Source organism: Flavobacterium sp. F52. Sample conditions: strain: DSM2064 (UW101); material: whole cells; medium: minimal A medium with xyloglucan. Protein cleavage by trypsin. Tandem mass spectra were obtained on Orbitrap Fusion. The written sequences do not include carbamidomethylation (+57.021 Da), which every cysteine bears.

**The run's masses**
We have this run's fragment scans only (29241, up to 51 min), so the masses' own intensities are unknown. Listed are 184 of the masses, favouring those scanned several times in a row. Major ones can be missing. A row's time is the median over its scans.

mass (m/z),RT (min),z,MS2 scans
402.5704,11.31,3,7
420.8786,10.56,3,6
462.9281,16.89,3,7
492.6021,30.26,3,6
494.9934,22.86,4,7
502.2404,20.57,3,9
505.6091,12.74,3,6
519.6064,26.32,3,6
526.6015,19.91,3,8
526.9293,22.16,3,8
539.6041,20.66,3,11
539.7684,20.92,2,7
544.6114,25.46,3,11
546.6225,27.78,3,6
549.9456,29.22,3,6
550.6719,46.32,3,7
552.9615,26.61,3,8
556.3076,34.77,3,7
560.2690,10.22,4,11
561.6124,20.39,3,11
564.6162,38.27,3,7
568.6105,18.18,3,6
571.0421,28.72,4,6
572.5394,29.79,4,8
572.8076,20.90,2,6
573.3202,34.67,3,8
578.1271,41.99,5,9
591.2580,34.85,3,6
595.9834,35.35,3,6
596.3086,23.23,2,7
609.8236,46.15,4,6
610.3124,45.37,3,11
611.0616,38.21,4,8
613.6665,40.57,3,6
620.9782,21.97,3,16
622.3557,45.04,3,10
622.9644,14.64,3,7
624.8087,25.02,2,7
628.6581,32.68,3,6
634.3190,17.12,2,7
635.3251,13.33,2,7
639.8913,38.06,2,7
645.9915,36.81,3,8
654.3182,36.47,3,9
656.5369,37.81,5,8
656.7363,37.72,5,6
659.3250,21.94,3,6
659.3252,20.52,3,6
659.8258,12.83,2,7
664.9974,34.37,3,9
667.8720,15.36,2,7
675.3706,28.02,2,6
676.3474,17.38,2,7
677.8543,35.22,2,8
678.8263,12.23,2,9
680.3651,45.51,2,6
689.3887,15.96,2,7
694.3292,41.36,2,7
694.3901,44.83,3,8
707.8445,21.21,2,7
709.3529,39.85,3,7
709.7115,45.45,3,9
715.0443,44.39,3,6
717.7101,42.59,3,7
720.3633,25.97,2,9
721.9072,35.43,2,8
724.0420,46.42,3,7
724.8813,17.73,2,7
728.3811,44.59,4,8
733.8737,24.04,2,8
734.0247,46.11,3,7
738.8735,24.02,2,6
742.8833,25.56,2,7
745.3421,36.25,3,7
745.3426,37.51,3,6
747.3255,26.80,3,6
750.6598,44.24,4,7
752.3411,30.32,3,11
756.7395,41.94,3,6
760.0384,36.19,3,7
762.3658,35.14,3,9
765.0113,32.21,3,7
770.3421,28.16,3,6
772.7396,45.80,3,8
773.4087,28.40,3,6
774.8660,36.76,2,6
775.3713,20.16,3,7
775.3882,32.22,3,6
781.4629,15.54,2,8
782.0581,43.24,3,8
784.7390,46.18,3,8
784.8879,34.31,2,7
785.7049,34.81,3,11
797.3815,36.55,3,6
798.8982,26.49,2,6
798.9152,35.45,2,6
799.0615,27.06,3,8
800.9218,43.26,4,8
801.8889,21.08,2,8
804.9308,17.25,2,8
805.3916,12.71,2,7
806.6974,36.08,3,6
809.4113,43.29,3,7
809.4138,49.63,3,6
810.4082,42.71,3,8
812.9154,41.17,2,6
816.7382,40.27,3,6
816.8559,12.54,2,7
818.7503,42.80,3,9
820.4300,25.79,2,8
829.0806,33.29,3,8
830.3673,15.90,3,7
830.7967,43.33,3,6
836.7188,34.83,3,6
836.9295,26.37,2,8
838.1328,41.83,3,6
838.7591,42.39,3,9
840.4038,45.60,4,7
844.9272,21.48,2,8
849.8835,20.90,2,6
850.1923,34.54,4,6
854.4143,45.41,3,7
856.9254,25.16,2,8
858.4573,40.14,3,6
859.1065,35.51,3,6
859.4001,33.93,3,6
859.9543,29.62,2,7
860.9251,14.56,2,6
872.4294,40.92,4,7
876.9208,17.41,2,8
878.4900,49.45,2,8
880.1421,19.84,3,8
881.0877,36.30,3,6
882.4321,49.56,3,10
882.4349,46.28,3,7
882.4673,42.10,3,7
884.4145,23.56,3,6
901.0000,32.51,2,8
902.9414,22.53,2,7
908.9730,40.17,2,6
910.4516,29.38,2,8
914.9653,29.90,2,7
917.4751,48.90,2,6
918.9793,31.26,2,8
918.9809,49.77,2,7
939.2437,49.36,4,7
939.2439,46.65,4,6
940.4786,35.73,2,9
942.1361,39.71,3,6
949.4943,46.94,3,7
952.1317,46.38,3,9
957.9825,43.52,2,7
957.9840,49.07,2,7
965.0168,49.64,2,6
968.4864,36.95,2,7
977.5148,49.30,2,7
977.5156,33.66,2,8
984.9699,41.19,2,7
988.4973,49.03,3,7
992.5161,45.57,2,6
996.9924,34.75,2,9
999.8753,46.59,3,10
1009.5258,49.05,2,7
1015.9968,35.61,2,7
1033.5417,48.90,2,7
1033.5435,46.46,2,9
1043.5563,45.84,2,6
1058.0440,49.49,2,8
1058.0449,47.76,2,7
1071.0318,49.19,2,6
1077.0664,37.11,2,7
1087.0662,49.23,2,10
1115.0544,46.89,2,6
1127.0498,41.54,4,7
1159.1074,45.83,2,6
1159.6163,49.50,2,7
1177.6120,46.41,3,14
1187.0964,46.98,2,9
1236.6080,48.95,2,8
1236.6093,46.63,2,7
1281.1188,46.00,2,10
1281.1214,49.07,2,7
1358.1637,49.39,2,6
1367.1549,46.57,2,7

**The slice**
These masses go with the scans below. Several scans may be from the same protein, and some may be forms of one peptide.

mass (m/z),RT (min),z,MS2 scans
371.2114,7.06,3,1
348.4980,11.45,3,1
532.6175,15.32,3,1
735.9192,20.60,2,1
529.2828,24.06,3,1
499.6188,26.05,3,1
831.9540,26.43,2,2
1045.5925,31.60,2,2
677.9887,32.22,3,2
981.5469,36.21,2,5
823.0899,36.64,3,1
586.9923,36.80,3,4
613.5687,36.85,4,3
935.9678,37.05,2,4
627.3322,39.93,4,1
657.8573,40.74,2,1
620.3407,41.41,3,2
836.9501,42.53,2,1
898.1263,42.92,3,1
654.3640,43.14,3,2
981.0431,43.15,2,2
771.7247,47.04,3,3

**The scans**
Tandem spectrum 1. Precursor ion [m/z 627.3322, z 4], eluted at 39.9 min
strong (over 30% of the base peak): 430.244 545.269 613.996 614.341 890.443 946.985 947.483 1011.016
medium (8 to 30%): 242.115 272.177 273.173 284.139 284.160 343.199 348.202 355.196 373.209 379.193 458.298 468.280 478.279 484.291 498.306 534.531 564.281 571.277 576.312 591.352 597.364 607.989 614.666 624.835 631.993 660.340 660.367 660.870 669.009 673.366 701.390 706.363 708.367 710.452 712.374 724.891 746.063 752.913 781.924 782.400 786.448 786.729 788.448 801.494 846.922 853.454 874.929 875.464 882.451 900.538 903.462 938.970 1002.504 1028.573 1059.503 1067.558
Peak identities: 430.244 = y(3); 545.269 = y(4); 673.366 = y(5); 786.448 = y(6); 1028.573 = y(8); 660.367 = y(10)++; 724.891 = y(11)++; 782.400 = y(12)++; 846.922 = y(13)++; 890.443 = y(14)++; 946.985 = y(15)++; 1011.016 = y(16)++; 1067.558 = y(17)++; 373.209 = b(4); 614.341 = b(6); 1002.504 = y(16)-NH3++; 355.196 = b(4)-H2O; 468.280 = b(5)-H2O; 284.139 = int. PW; 343.199 = int. TLQ; 660.870 = y(10)++ 13C; 947.483 = y(15)++ 13C
Peptide: IASTLQISEDEYKEILKDPWK (prob. 0.99)

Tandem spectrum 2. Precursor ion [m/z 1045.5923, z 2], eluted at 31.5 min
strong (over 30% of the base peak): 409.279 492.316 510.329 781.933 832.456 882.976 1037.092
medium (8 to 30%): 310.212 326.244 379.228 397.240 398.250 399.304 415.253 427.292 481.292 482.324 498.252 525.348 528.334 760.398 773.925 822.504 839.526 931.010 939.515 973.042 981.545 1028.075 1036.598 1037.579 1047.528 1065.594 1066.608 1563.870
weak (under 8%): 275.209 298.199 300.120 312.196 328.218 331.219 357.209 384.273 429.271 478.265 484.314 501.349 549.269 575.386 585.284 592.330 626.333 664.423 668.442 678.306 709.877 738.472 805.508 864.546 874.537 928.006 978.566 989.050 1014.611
Peak identities: 275.209 = y(2); 525.348 = y(4); 978.566 = y(8); 1065.594 = y(9); 626.333 = y(11)++; 781.933 = y(14)++; 832.456 = y(15)++; 882.976 = y(16)++; 939.515 = y(17)++; 989.050 = y(18)++; 326.244 = b(3); 427.292 = b(4); 528.334 = b(5); 738.472 = b(7); 839.526 = b(8); 931.010 = y(17)-NH3++; 409.279 = b(4)-H2O; 510.329 = b(5)-H2O; 1036.598 = p-H2O++; 1037.092 = p-NH3++; 300.120 = int. DSP; 415.253 = int. VLTT; 498.252 = int. PLTAD; 585.284 = int. PLTADS
Peptide: IVLTTPLTADSPINEHLKK (prob. 0.99)

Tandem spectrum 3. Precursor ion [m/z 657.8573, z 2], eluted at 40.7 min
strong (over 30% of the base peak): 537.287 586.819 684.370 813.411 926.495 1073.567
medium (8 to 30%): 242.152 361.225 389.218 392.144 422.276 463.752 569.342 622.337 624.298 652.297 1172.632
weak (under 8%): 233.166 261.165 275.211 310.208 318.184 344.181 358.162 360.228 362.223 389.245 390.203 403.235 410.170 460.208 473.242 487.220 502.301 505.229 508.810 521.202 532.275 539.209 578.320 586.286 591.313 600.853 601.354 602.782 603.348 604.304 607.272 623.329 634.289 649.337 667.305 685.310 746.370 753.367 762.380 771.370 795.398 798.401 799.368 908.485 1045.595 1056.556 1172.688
Peak identities: 275.211 = y(2); 422.276 = y(3); 569.342 = y(4); 684.370 = y(5); 813.411 = y(6); 926.495 = y(7); 463.752 = y(7)++; 1073.567 = y(8); 537.287 = y(8)++; 1172.632 = y(9); 586.819 = y(9)++; 622.337 = y(10)++; 242.152 = b(3); 389.218 = b(4); 502.301 = b(5); 746.370 = b(7); 795.398 = y(6)-H2O; 908.485 = y(7)-H2O; 361.225 = a(4); 358.162 = int. LED; 360.228 = int. VFL; 390.203 = int. FLE; 392.144 = int. EDF; 410.170 = int. DFF; 505.229 = int. FLED; 539.209 = int. EDFF
Peptide: AAVFLEDFFKK (prob. 0.99)

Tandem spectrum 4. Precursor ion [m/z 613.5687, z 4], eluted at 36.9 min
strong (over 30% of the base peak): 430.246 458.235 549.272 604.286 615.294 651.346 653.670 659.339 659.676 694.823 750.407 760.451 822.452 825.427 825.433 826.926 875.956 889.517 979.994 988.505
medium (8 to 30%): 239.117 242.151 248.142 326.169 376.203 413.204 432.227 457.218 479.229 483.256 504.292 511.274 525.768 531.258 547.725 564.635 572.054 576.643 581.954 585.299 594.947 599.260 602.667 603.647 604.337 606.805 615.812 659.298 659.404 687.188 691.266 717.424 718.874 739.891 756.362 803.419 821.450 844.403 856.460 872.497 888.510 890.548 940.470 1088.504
Peak identities: 659.404 = y(6); 760.451 = y(7); 888.510 = y(8); 988.505 = y(17)++; 659.339 = y(17)+++; 585.299 = y(20)++++; 242.151 = b(2); 979.994 = y(17)-NH3++; 458.235 = b(4)-H2O; 659.676 = y(17)+++ 13C
Peptide: LQSFPEVDKGEWFQTAEAIKK (prob. 0.90)

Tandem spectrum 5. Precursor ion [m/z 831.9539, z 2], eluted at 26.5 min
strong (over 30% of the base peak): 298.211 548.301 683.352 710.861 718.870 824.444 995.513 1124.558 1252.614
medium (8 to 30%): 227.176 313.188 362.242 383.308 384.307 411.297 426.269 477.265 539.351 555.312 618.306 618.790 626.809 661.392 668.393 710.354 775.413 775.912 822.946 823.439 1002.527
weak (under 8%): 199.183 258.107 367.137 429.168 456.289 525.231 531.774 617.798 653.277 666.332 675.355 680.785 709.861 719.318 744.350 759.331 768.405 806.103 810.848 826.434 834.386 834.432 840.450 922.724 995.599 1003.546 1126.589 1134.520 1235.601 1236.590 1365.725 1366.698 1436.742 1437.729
Peak identities: 362.242 = y(3); 477.265 = y(4); 548.301 = y(5); 661.392 = y(6); 824.444 = y(7); 995.513 = y(9); 1124.558 = y(10); 1252.614 = y(11); 626.809 = y(11)++; 683.352 = y(12)++; 1436.742 = y(13); 718.870 = y(13)++; 775.413 = y(14)++; 227.176 = b(2); 298.211 = b(3); 411.297 = b(4); 539.351 = b(5); 668.393 = b(6); 1002.527 = b(9); 1235.601 = y(11)-NH3; 617.798 = y(11)-H2O++; 618.306 = y(11)-NH3++; 709.861 = y(13)-H2O++; 710.354 = y(13)-NH3++; 199.183 = a(2); 822.946 = p-H2O++; 823.439 = p-NH3++; 258.107 = int. QE; 313.188 = int. ALQ; 426.269 = int. IALQ; 775.912 = y(14)++ 13C
Peptide: IIALQEGNYIADSKK (prob. 0.99)

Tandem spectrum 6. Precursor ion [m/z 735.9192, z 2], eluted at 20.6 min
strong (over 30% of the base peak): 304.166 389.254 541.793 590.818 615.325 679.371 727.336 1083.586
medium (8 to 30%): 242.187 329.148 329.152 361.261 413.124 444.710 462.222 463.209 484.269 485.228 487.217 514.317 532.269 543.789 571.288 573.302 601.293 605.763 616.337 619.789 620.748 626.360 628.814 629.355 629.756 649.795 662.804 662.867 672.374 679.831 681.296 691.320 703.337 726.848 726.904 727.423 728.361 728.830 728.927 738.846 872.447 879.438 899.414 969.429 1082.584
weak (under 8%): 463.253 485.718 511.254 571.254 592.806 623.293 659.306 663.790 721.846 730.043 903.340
Peak identities: 629.355 = y(6); 872.447 = y(8); 1082.584 = y(10); 541.793 = y(10)++; 615.325 = y(11)++; 679.371 = y(12)++; 242.187 = b(2); 389.254 = b(3); 662.867 = b(12)++; 484.269 = y(9)-H2O++; 361.261 = a(3); 726.904 = p-H2O++; 1083.586 = y(10) 13C
Peptide: IKFPINEPAEGKK (prob. 0.95)

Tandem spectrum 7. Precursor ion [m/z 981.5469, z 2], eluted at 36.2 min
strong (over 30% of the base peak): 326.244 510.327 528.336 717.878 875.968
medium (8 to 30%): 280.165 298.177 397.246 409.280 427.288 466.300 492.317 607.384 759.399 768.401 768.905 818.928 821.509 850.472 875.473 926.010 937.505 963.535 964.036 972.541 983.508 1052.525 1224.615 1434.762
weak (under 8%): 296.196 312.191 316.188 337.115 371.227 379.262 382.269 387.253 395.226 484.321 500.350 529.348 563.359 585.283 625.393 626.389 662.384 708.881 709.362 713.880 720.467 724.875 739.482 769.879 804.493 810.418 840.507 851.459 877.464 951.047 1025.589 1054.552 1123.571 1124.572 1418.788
Relative to scan 2, this peptide measures about 128.09 Da lighter. The peaks in common include scan 2's b(3), b(4) and b(5). Moved by the same mass, divided by the ion's charge: scan 2's y(8) to 850.472 (y(7) here), y(9) to 937.505 (y(8) here), y(14)++ to 717.878 (y(13)++ here), y(15)++ to 768.401 (y(14)++ here), y(16)++ to 818.928 (y(15)++ here).
Peak identities: 850.472 = y(7); 937.505 = y(8); 1052.525 = y(9); 1123.571 = y(10); 1224.615 = y(11); 1434.762 = y(13); 717.878 = y(13)++; 768.401 = y(14)++; 818.928 = y(15)++; 875.473 = y(16)++; 326.244 = b(3); 427.288 = b(4); 528.336 = b(5); 625.393 = b(6); 1025.589 = b(10); 708.881 = y(13)-H2O++; 709.362 = y(13)-NH3++; 759.399 = y(14)-H2O++; 810.418 = y(15)-NH3++; 409.280 = b(4)-H2O; 510.327 = b(5)-H2O; 607.384 = b(6)-H2O; 720.467 = b(7)-H2O; 821.509 = b(8)-H2O; 1418.788 = b(14)-H2O; 972.541 = p-H2O++; 280.165 = int. SPI-H2O; 298.177 = int. SPI; 312.191 = int. TPL; 585.283 = int. PLTADS; 768.905 = y(14)++ 13C; 875.968 = y(16)++ 13C
Peptide: IVLTTPLTADSPINEHLK (prob. 0.99)

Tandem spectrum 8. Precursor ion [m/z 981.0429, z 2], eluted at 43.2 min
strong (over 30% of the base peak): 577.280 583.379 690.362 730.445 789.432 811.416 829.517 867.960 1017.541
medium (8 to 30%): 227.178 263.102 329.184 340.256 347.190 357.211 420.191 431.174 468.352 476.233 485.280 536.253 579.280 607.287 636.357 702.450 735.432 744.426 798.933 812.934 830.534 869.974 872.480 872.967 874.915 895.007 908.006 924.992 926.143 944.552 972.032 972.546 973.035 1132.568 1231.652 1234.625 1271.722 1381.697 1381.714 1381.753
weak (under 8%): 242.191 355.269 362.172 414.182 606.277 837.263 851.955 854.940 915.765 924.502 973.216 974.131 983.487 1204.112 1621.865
Peak identities: 347.190 = y(3); 476.233 = y(4); 577.280 = y(5); 690.362 = y(6); 789.432 = y(7); 1017.541 = y(9); 1132.568 = y(10); 1231.652 = y(11); 811.416 = y(14)++; 867.960 = y(15)++; 924.502 = y(16)++; 227.178 = b(2); 340.256 = b(3); 468.352 = b(4); 583.379 = b(5); 730.445 = b(6); 829.517 = b(7); 944.552 = b(8); 1271.722 = b(11); 636.357 = b(11)++; 872.480 = b(15)++; 329.184 = y(3)-H2O; 798.933 = b(14)-H2O++; 702.450 = a(6); 972.032 = p-H2O++; 263.102 = int. DF; 355.269 = int. IIK; 357.211 = int. IKD; 362.172 = int. DFV; 431.174 = int. TEEA
Peptide: IIIKDFVDDIVLTEEAK (prob. 0.99)

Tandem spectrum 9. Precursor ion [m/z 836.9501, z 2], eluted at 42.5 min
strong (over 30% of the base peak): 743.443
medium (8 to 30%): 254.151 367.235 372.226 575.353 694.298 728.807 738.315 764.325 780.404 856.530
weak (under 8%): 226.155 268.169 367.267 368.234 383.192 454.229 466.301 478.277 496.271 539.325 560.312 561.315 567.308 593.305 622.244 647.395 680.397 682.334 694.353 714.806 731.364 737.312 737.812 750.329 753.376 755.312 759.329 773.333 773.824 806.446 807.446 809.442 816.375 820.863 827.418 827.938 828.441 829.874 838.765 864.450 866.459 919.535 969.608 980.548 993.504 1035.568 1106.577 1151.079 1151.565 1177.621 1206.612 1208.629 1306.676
Peak identities: 478.277 = y(4); 593.305 = y(5); 694.353 = y(6); 807.446 = y(7); 864.450 = y(8); 993.504 = y(9); 1106.577 = y(10); 1177.621 = y(11); 1306.676 = y(12); 780.404 = y(15)++; 268.169 = b(3); 367.235 = b(4); 496.271 = b(5); 567.308 = b(6); 680.397 = b(7); 809.442 = b(8); 866.459 = b(9); 827.938 = p-H2O++; 828.441 = p-NH3++; 254.151 = int. PGV; 383.192 = int. PGVE; 454.229 = int. PGVEA
Peptide: IPGVEALEGITDVGFR (prob. 0.99)

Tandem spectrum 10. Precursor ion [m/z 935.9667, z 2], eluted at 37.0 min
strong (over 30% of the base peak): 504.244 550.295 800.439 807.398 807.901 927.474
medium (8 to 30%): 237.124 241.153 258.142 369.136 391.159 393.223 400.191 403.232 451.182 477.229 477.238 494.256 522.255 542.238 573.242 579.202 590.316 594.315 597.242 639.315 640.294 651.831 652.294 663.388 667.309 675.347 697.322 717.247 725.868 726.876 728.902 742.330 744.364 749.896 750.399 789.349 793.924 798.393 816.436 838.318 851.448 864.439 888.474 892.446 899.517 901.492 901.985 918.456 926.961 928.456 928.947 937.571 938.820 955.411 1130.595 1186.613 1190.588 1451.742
Peak identities: 403.232 = y(3); 550.295 = y(4); 663.388 = y(5); 800.439 = y(6); 899.517 = y(7); 1186.613 = y(10); 675.347 = y(11)++; 725.868 = y(12)++; 807.398 = y(13)++; 892.446 = y(15)++; 258.142 = b(3); 522.255 = b(5); 742.330 = b(7); 798.393 = y(13)-H2O++; 504.244 = b(5)-H2O; 667.309 = b(6)-H2O; 494.256 = a(5); 926.961 = p-H2O++; 927.474 = p-NH3++; 451.182 = int. TYGE
Peptide: SGIYTYGETVHIFVER (prob. 0.99)

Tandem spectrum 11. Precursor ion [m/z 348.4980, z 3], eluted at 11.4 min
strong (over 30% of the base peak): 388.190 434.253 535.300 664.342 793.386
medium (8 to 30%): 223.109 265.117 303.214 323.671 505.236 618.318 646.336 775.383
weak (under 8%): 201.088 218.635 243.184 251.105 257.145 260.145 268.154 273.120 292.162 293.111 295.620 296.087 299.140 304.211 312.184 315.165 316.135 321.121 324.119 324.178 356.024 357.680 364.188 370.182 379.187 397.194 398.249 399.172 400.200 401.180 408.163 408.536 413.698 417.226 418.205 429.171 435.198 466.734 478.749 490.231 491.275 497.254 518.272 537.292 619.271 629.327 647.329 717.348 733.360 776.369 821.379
Peak identities: 303.214 = y(2); 434.253 = y(3); 535.300 = y(4); 268.154 = y(4)++; 664.342 = y(5); 793.386 = y(6); 397.194 = y(6)++; 251.105 = b(2); 417.226 = y(3)-NH3; 518.272 = y(4)-NH3; 646.336 = y(5)-H2O; 323.671 = y(5)-H2O++; 388.190 = y(6)-H2O++; 223.109 = a(2); 265.117 = int. YE-CO; 293.111 = int. YE; 490.231 = int. ETMK
Peptide: SYEETMKR (prob. 0.99)

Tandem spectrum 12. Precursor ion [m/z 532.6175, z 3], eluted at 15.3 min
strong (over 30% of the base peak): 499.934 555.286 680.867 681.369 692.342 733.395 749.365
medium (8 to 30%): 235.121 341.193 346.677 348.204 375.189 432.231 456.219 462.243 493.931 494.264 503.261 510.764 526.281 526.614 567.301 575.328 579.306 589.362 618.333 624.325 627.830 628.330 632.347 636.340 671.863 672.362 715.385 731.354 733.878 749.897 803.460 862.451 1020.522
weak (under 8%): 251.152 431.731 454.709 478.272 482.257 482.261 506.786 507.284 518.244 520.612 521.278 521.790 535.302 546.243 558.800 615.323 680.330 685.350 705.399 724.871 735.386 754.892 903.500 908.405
Peak identities: 341.193 = y(3); 456.219 = y(4); 555.286 = y(5); 692.342 = y(6); 346.677 = y(6)++; 749.365 = y(7); 375.189 = y(7)++; 862.451 = y(8); 431.731 = y(8)++; 482.257 = y(9)++; 1020.522 = y(10); 510.764 = y(10)++; 567.301 = y(11)++; 624.325 = y(12)++; 680.867 = y(13)++; 499.934 = y(14)+++; 235.121 = b(2); 348.204 = b(3); 462.243 = b(4); 575.328 = b(5); 632.347 = b(6); 733.395 = b(7); 903.500 = b(9); 627.830 = b(12)++; 724.871 = b(14)++; 731.354 = y(7)-H2O; 558.800 = y(11)-NH3++; 671.863 = y(13)-H2O++; 672.362 = y(13)-NH3++; 615.323 = b(6)-NH3; 715.385 = b(7)-H2O; 705.399 = a(7); 526.281 = p-H2O+++; 526.614 = p-NH3+++; 251.152 = int. HL; 478.272 = int. HLNI; 432.231 = y(8)++ 13C; 628.330 = b(12)++ 13C; 681.369 = y(13)++ 13C
Peptide: PHLNIGTIGHVDHGK picked at isotope +1 (prob. 0.90)

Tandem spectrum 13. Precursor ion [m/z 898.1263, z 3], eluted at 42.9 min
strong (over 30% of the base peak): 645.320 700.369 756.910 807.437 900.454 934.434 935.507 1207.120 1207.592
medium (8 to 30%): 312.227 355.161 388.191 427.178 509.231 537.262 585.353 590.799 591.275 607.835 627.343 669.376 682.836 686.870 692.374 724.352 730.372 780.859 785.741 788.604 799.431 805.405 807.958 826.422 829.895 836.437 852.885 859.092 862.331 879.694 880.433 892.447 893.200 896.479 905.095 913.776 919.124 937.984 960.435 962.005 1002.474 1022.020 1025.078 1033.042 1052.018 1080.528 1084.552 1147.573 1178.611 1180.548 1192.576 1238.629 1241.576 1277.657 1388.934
Peak identities: 1180.548 = y(10); 700.369 = b(12)++; 756.910 = b(13)++; 807.437 = b(14)++; 937.984 = b(16)++; 1238.629 = y(21)-NH3++; 892.447 = p-NH3+++
Peptide: QAFRPLLPDVDFITFNNEADLEK (prob. 0.60)

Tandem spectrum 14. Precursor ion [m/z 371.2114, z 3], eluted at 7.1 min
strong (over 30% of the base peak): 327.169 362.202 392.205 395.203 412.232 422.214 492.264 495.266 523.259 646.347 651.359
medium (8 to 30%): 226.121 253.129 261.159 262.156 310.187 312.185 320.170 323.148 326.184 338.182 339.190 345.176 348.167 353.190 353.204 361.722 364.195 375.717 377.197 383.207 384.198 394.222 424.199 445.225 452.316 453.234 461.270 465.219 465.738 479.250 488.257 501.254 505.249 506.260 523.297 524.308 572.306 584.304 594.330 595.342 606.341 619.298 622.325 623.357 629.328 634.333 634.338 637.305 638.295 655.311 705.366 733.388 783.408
Peak identities: 261.159 = y(2); 362.202 = y(3); 461.270 = y(4); 646.347 = y(6); 783.408 = y(7); 392.205 = y(7)++; 492.264 = y(9)++; 523.297 = b(5); 262.156 = b(5)++; 651.359 = b(6); 326.184 = b(6)++; 375.717 = b(7)++; 345.176 = y(3)-NH3; 572.306 = y(5)-NH3; 629.328 = y(6)-NH3; 383.207 = y(7)-H2O++; 634.333 = b(6)-NH3; 733.388 = b(7)-NH3; 623.357 = a(6); 320.170 = int. SLH-H2O; 323.148 = int. HGQ; 338.182 = int. SLH; 395.203 = int. SLHG; 422.214 = int. HGQV
Peptide: KSLHGQVTNK (prob. 0.99)

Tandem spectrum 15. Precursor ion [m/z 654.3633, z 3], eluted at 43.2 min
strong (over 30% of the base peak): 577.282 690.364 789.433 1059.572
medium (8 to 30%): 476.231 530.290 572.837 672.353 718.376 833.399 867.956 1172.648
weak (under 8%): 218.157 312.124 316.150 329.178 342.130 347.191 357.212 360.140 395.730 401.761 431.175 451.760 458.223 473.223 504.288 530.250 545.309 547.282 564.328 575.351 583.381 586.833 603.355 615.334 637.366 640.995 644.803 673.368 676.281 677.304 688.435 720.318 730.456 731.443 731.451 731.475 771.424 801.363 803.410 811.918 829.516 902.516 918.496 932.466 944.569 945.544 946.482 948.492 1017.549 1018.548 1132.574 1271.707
The same neutral mass as scan 8, in a different charge state and at about the same time. Recurring here: scan 8's y(3), y(4), y(5), y(6), y(7), y(9), y(10) and y(15)++.
Peak identities: 347.191 = y(3); 476.231 = y(4); 577.282 = y(5); 690.364 = y(6); 789.433 = y(7); 902.516 = y(8); 451.760 = y(8)++; 1017.549 = y(9); 1132.574 = y(10); 867.956 = y(15)++; 583.381 = b(5); 730.456 = b(6); 829.516 = b(7); 1059.572 = b(9); 530.290 = b(9)++; 1172.648 = b(10); 586.833 = b(10)++; 1271.707 = b(11); 329.178 = y(3)-H2O; 458.223 = y(4)-H2O; 672.353 = y(6)-H2O; 771.424 = y(7)-H2O; 357.212 = b(6)-NH3++; 342.130 = int. TEE-H2O; 360.140 = int. TEE; 431.175 = int. TEEA; 473.223 = int. LTEE
Peptide: IIIKDFVDDIVLTEEAK (prob. 0.99)

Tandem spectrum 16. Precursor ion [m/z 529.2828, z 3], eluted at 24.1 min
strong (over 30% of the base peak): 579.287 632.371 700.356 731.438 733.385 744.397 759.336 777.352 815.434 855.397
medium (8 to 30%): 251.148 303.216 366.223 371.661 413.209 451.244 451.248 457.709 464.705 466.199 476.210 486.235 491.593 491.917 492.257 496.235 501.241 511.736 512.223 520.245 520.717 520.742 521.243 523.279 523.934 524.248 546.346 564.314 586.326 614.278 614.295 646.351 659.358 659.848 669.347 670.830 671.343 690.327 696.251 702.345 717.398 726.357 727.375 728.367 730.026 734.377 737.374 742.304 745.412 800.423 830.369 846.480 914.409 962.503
Peak identities: 303.216 = y(2); 632.371 = y(5); 731.438 = y(6); 366.223 = y(6)++; 251.148 = b(2); 579.287 = b(5); 726.357 = b(6); 855.397 = b(7); 728.367 = y(12)-NH3++; 523.279 = p-H2O+++; 476.210 = int. NVDF
Peptide: LHNVDFEVSEIKR (prob. 0.99)

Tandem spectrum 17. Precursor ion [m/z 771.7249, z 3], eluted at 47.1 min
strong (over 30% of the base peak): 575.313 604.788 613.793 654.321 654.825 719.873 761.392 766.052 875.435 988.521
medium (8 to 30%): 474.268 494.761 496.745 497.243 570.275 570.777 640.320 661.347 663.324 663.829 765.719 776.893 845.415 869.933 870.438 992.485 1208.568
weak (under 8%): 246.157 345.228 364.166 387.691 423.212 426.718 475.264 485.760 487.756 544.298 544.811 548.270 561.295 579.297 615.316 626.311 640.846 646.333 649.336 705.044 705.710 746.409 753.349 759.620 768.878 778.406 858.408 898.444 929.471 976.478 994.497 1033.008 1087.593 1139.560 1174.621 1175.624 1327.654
Peak identities: 246.157 = y(2); 345.228 = y(3); 474.268 = y(4); 575.313 = y(5); 761.392 = y(6); 875.435 = y(7); 988.521 = y(8); 494.761 = y(8)++; 1087.593 = y(9); 544.298 = y(9)++; 1174.621 = y(10); 661.347 = y(11)++; 387.691 = b(6)++; 845.415 = b(7); 423.212 = b(7)++; 992.485 = b(8); 496.745 = b(8)++; 1139.560 = b(9); 570.275 = b(9)++; 613.793 = b(10)++; 663.324 = b(11)++; 719.873 = b(12)++; 776.893 = b(13)++; 869.933 = b(14)++; 858.408 = y(7)-NH3; 485.760 = y(8)-H2O++; 579.297 = y(10)-NH3++; 1208.568 = b(10)-H2O; 604.788 = b(10)-H2O++; 654.321 = b(11)-H2O++; 654.825 = b(11)-NH3++; 976.478 = b(16)-NH3++; 765.719 = p-H2O+++; 766.052 = p-NH3+++; 663.829 = b(11)++ 13C; 870.438 = b(14)++ 13C; 1175.624 = y(10) 13C
Peptide: RPDYIEAFFSVINWTEVAR (prob. 0.98)

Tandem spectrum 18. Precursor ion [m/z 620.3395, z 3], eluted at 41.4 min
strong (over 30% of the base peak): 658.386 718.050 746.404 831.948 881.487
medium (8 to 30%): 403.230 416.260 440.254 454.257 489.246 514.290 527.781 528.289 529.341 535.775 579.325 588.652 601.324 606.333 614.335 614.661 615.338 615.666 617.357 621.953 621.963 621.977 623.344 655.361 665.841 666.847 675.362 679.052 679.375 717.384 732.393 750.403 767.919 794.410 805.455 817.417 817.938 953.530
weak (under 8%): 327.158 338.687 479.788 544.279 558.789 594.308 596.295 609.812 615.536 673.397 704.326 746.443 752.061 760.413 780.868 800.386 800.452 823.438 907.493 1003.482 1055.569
Peak identities: 416.260 = y(3); 529.341 = y(4); 658.386 = y(5); 805.455 = y(6); 403.230 = y(6)++; 767.919 = y(12)++; 831.948 = y(13)++; 881.487 = y(14)++; 794.410 = b(7); 907.493 = b(8); 454.257 = b(8)++; 527.781 = b(9)++; 601.324 = b(10)++; 665.841 = b(11)++; 623.344 = y(10)-H2O++; 823.438 = y(13)-NH3++; 675.362 = b(6)-H2O; 614.335 = p-H2O+++; 614.661 = p-NH3+++
Peptide: PVQDRPTLFFEIIQR (prob. 0.99)

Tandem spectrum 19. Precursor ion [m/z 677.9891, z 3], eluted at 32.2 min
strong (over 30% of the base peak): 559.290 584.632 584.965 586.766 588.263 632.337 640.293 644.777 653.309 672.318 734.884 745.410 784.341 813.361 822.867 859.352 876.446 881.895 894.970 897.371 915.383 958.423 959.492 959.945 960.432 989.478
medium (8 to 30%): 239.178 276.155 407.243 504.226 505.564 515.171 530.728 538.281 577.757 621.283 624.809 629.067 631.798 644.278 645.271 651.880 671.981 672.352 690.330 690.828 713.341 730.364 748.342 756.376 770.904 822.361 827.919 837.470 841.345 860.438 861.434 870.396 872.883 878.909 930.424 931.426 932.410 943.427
Peak identities: 276.155 = y(2); 745.410 = y(6); 860.438 = y(7); 989.478 = y(8); 559.290 = y(9)++; 624.809 = y(10)++; 690.330 = y(11)++; 813.361 = y(13)++; 881.895 = y(14)++; 588.263 = y(14)+++; 931.426 = y(15)++; 621.283 = y(15)+++; 959.945 = y(16)++; 640.293 = y(16)+++; 407.243 = b(4); 538.281 = b(5); 653.309 = b(6); 784.341 = b(7); 915.383 = b(8); 586.766 = b(10)++; 644.278 = b(11)++; 822.361 = b(14)++; 878.909 = b(15)++; 943.427 = b(16)++; 872.883 = y(14)-H2O++; 897.371 = b(8)-H2O; 577.757 = b(10)-H2O++; 870.396 = b(15)-NH3++; 671.981 = p-H2O+++; 672.318 = p-NH3+++; 515.171 = int. HMDM; 822.867 = b(14)++ 13C; 861.434 = y(7) 13C
Peptide: LGVHMDMMKEDLNEIEK (prob. 0.99)

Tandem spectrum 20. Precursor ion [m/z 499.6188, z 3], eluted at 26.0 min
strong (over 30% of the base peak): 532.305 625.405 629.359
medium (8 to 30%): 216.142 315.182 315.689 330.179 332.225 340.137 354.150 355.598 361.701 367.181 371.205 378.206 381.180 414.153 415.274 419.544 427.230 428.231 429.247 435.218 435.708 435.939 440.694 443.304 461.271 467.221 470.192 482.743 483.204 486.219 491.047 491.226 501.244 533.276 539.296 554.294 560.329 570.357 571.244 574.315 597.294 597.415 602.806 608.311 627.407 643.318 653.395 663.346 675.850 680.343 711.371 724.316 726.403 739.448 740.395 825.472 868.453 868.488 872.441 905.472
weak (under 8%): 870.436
Compared with scan 6, the neutral mass is about 26.01 Da heavier. Recurring here: scan 6's y(6) and y(8). Shifted by that mass: that scan's b(3) to 415.274.
Peak identities: 332.225 = y(3); 461.271 = y(4); 532.305 = y(5); 629.359 = y(6); 315.182 = y(6)++; 872.441 = y(8); 415.274 = b(3); 625.405 = b(5); 739.448 = b(6); 868.488 = b(7); 740.395 = y(7)-H2O; 533.276 = y(10)-NH3++; 574.315 = b(10)-H2O++
Peptide: (+26)-IKFPINEPAEGKK (prob. 0.85)

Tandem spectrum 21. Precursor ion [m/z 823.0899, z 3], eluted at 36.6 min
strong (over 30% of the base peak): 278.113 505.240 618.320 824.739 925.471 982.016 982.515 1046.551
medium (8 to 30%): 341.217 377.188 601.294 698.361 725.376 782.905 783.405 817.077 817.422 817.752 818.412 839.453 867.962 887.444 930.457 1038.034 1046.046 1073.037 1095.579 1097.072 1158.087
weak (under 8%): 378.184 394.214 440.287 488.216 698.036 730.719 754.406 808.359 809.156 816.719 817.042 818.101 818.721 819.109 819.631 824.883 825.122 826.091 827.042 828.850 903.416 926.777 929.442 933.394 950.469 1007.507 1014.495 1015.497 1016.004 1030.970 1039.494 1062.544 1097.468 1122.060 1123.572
Peak identities: 754.406 = y(13)++; 782.905 = y(14)++; 839.453 = y(15)++; 867.962 = y(16)++; 925.471 = y(17)++; 982.016 = y(18)++; 1046.046 = y(19)++; 1095.579 = y(20)++; 730.719 = y(20)+++; 278.113 = b(2); 377.188 = b(3); 505.240 = b(4); 618.320 = b(5); 488.216 = b(4)-NH3; 601.294 = b(5)-NH3; 817.077 = p-H2O+++; 817.422 = p-NH3+++; 341.217 = int. VQI; 440.287 = int. TKPI; 783.405 = y(14)++ 13C; 817.752 = p-NH3+++ 13C; 982.515 = y(18)++ 13C; 1046.551 = y(19)++ 13C
Peptide: YNVQIN(deam)GIGPGYFATEQTKPIR (prob. 0.90)

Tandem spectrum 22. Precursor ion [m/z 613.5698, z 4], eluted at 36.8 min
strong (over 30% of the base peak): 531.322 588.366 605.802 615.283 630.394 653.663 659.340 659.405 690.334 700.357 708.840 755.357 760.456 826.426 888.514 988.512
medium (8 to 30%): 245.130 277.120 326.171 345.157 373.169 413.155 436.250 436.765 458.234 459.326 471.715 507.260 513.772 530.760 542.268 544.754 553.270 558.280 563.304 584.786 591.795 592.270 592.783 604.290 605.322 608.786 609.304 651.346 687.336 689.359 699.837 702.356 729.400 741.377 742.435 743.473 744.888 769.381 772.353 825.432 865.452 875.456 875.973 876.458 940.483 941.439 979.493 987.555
Same precursor as scan 4 and at about the same time. Recurring here: scan 4's y(6), y(7), y(8), y(17)++ and y(17)+++.
Peak identities: 459.326 = y(4); 588.366 = y(5); 659.405 = y(6); 760.456 = y(7); 888.514 = y(8); 875.456 = y(15)++; 988.512 = y(17)++; 659.340 = y(17)+++; 702.356 = b(6); 708.840 = b(12)++; 742.435 = y(7)-H2O; 436.250 = y(8)-NH3++; 979.493 = y(17)-H2O++; 458.234 = b(4)-H2O; 513.772 = b(9)-H2O++; 542.268 = b(10)-H2O++; 699.837 = b(12)-H2O++; 609.304 = p-NH3++++; 326.171 = int. PEV; 373.169 = int. TAEA
Peptide: LQSFPEVDKGEWFQTAEAIKK (prob. 0.90)

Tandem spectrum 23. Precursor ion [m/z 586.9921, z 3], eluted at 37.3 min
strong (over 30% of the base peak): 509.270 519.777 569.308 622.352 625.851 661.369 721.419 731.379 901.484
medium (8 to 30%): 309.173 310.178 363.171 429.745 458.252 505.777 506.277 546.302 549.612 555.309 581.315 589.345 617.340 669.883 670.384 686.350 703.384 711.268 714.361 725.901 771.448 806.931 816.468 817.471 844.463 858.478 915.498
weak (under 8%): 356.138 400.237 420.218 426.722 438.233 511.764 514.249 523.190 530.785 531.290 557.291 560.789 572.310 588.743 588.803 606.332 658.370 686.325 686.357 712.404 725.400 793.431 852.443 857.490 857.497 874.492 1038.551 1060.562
Peak identities: 310.178 = y(2); 438.233 = y(3); 509.270 = y(4); 622.352 = y(5); 721.419 = y(6); 858.478 = y(7); 429.745 = y(7)++; 915.498 = y(8); 458.252 = y(8)++; 546.302 = b(4); 617.340 = b(5); 309.173 = b(5)++; 731.379 = b(6); 844.463 = b(7); 901.484 = b(8); 1038.551 = b(9); 519.777 = b(9)++; 569.308 = b(10)++; 625.851 = b(11)++; 661.369 = b(12)++; 725.400 = b(13)++; 806.931 = b(14)++; 506.277 = y(9)-NH3++; 714.361 = b(6)-NH3; 560.789 = b(10)-NH3++; 589.345 = a(5); 703.384 = a(6); 816.468 = a(7); 581.315 = p-NH3+++; 817.471 = a(7) 13C
Peptide: RFELANIGHVIAQYK (prob. 0.99)

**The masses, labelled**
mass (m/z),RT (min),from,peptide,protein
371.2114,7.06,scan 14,KSLHGQVTNK,-
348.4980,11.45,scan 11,SYEETMKR,4-hydroxyphenylpyruvate dioxygenase (A0A444W166)
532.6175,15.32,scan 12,PHLNIGTIGHVDHGK picked at isotope +1,tuf
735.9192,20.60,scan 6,IKFPINEPAEGKK,4-hydroxyphenylpyruvate dioxygenase (A0A444W166)
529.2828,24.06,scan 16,LHNVDFEVSEIKR,-
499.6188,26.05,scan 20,(+26)-IKFPINEPAEGKK,4-hydroxyphenylpyruvate dioxygenase (A0A444W166)
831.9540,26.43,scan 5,IIALQEGNYIADSKK,-
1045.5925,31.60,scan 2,IVLTTPLTADSPINEHLKK,4-hydroxyphenylpyruvate dioxygenase (A0A444W166)
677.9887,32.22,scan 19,LGVHMDMMKEDLNEIEK,4-hydroxyphenylpyruvate dioxygenase (A0A444W166)
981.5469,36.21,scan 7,IVLTTPLTADSPINEHLK,4-hydroxyphenylpyruvate dioxygenase (A0A444W166)
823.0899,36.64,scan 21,YNVQIN(deam)GIGPGYFATEQTKPIR,Gluconate 5-dehydrogenase (A0ABY0M2J4)
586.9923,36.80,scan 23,RFELANIGHVIAQYK,-
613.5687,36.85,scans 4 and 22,LQSFPEVDKGEWFQTAEAIKK,-
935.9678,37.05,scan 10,SGIYTYGETVHIFVER,4-hydroxyphenylpyruvate dioxygenase (A0A444W166)
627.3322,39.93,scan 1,IASTLQISEDEYKEILKDPWK,-
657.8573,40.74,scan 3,AAVFLEDFFKK,-
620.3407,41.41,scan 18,PVQDRPTLFFEIIQR,4-hydroxyphenylpyruvate dioxygenase (A0A444W166)
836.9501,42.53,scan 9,IPGVEALEGITDVGFR,-
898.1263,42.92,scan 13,QAFRPLLPDVDFITFNNEADLEK (uncertain),-
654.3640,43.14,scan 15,IIIKDFVDDIVLTEEAK,-
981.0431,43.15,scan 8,IIIKDFVDDIVLTEEAK,-
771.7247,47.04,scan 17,RPDYIEAFFSVINWTEVAR,-

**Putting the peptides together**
- Scans 2, 6, 7, 10, 11, 18, 19 and 20: 7 peptides of 4-hydroxyphenylpyruvate dioxygenase (NU08_1716, A0A444W166, Flavobacterium anhuiense). These scans cover residues 78-96, 114-121, 142-157, 240-252, 308-324 and 344-358 of its 386 residues.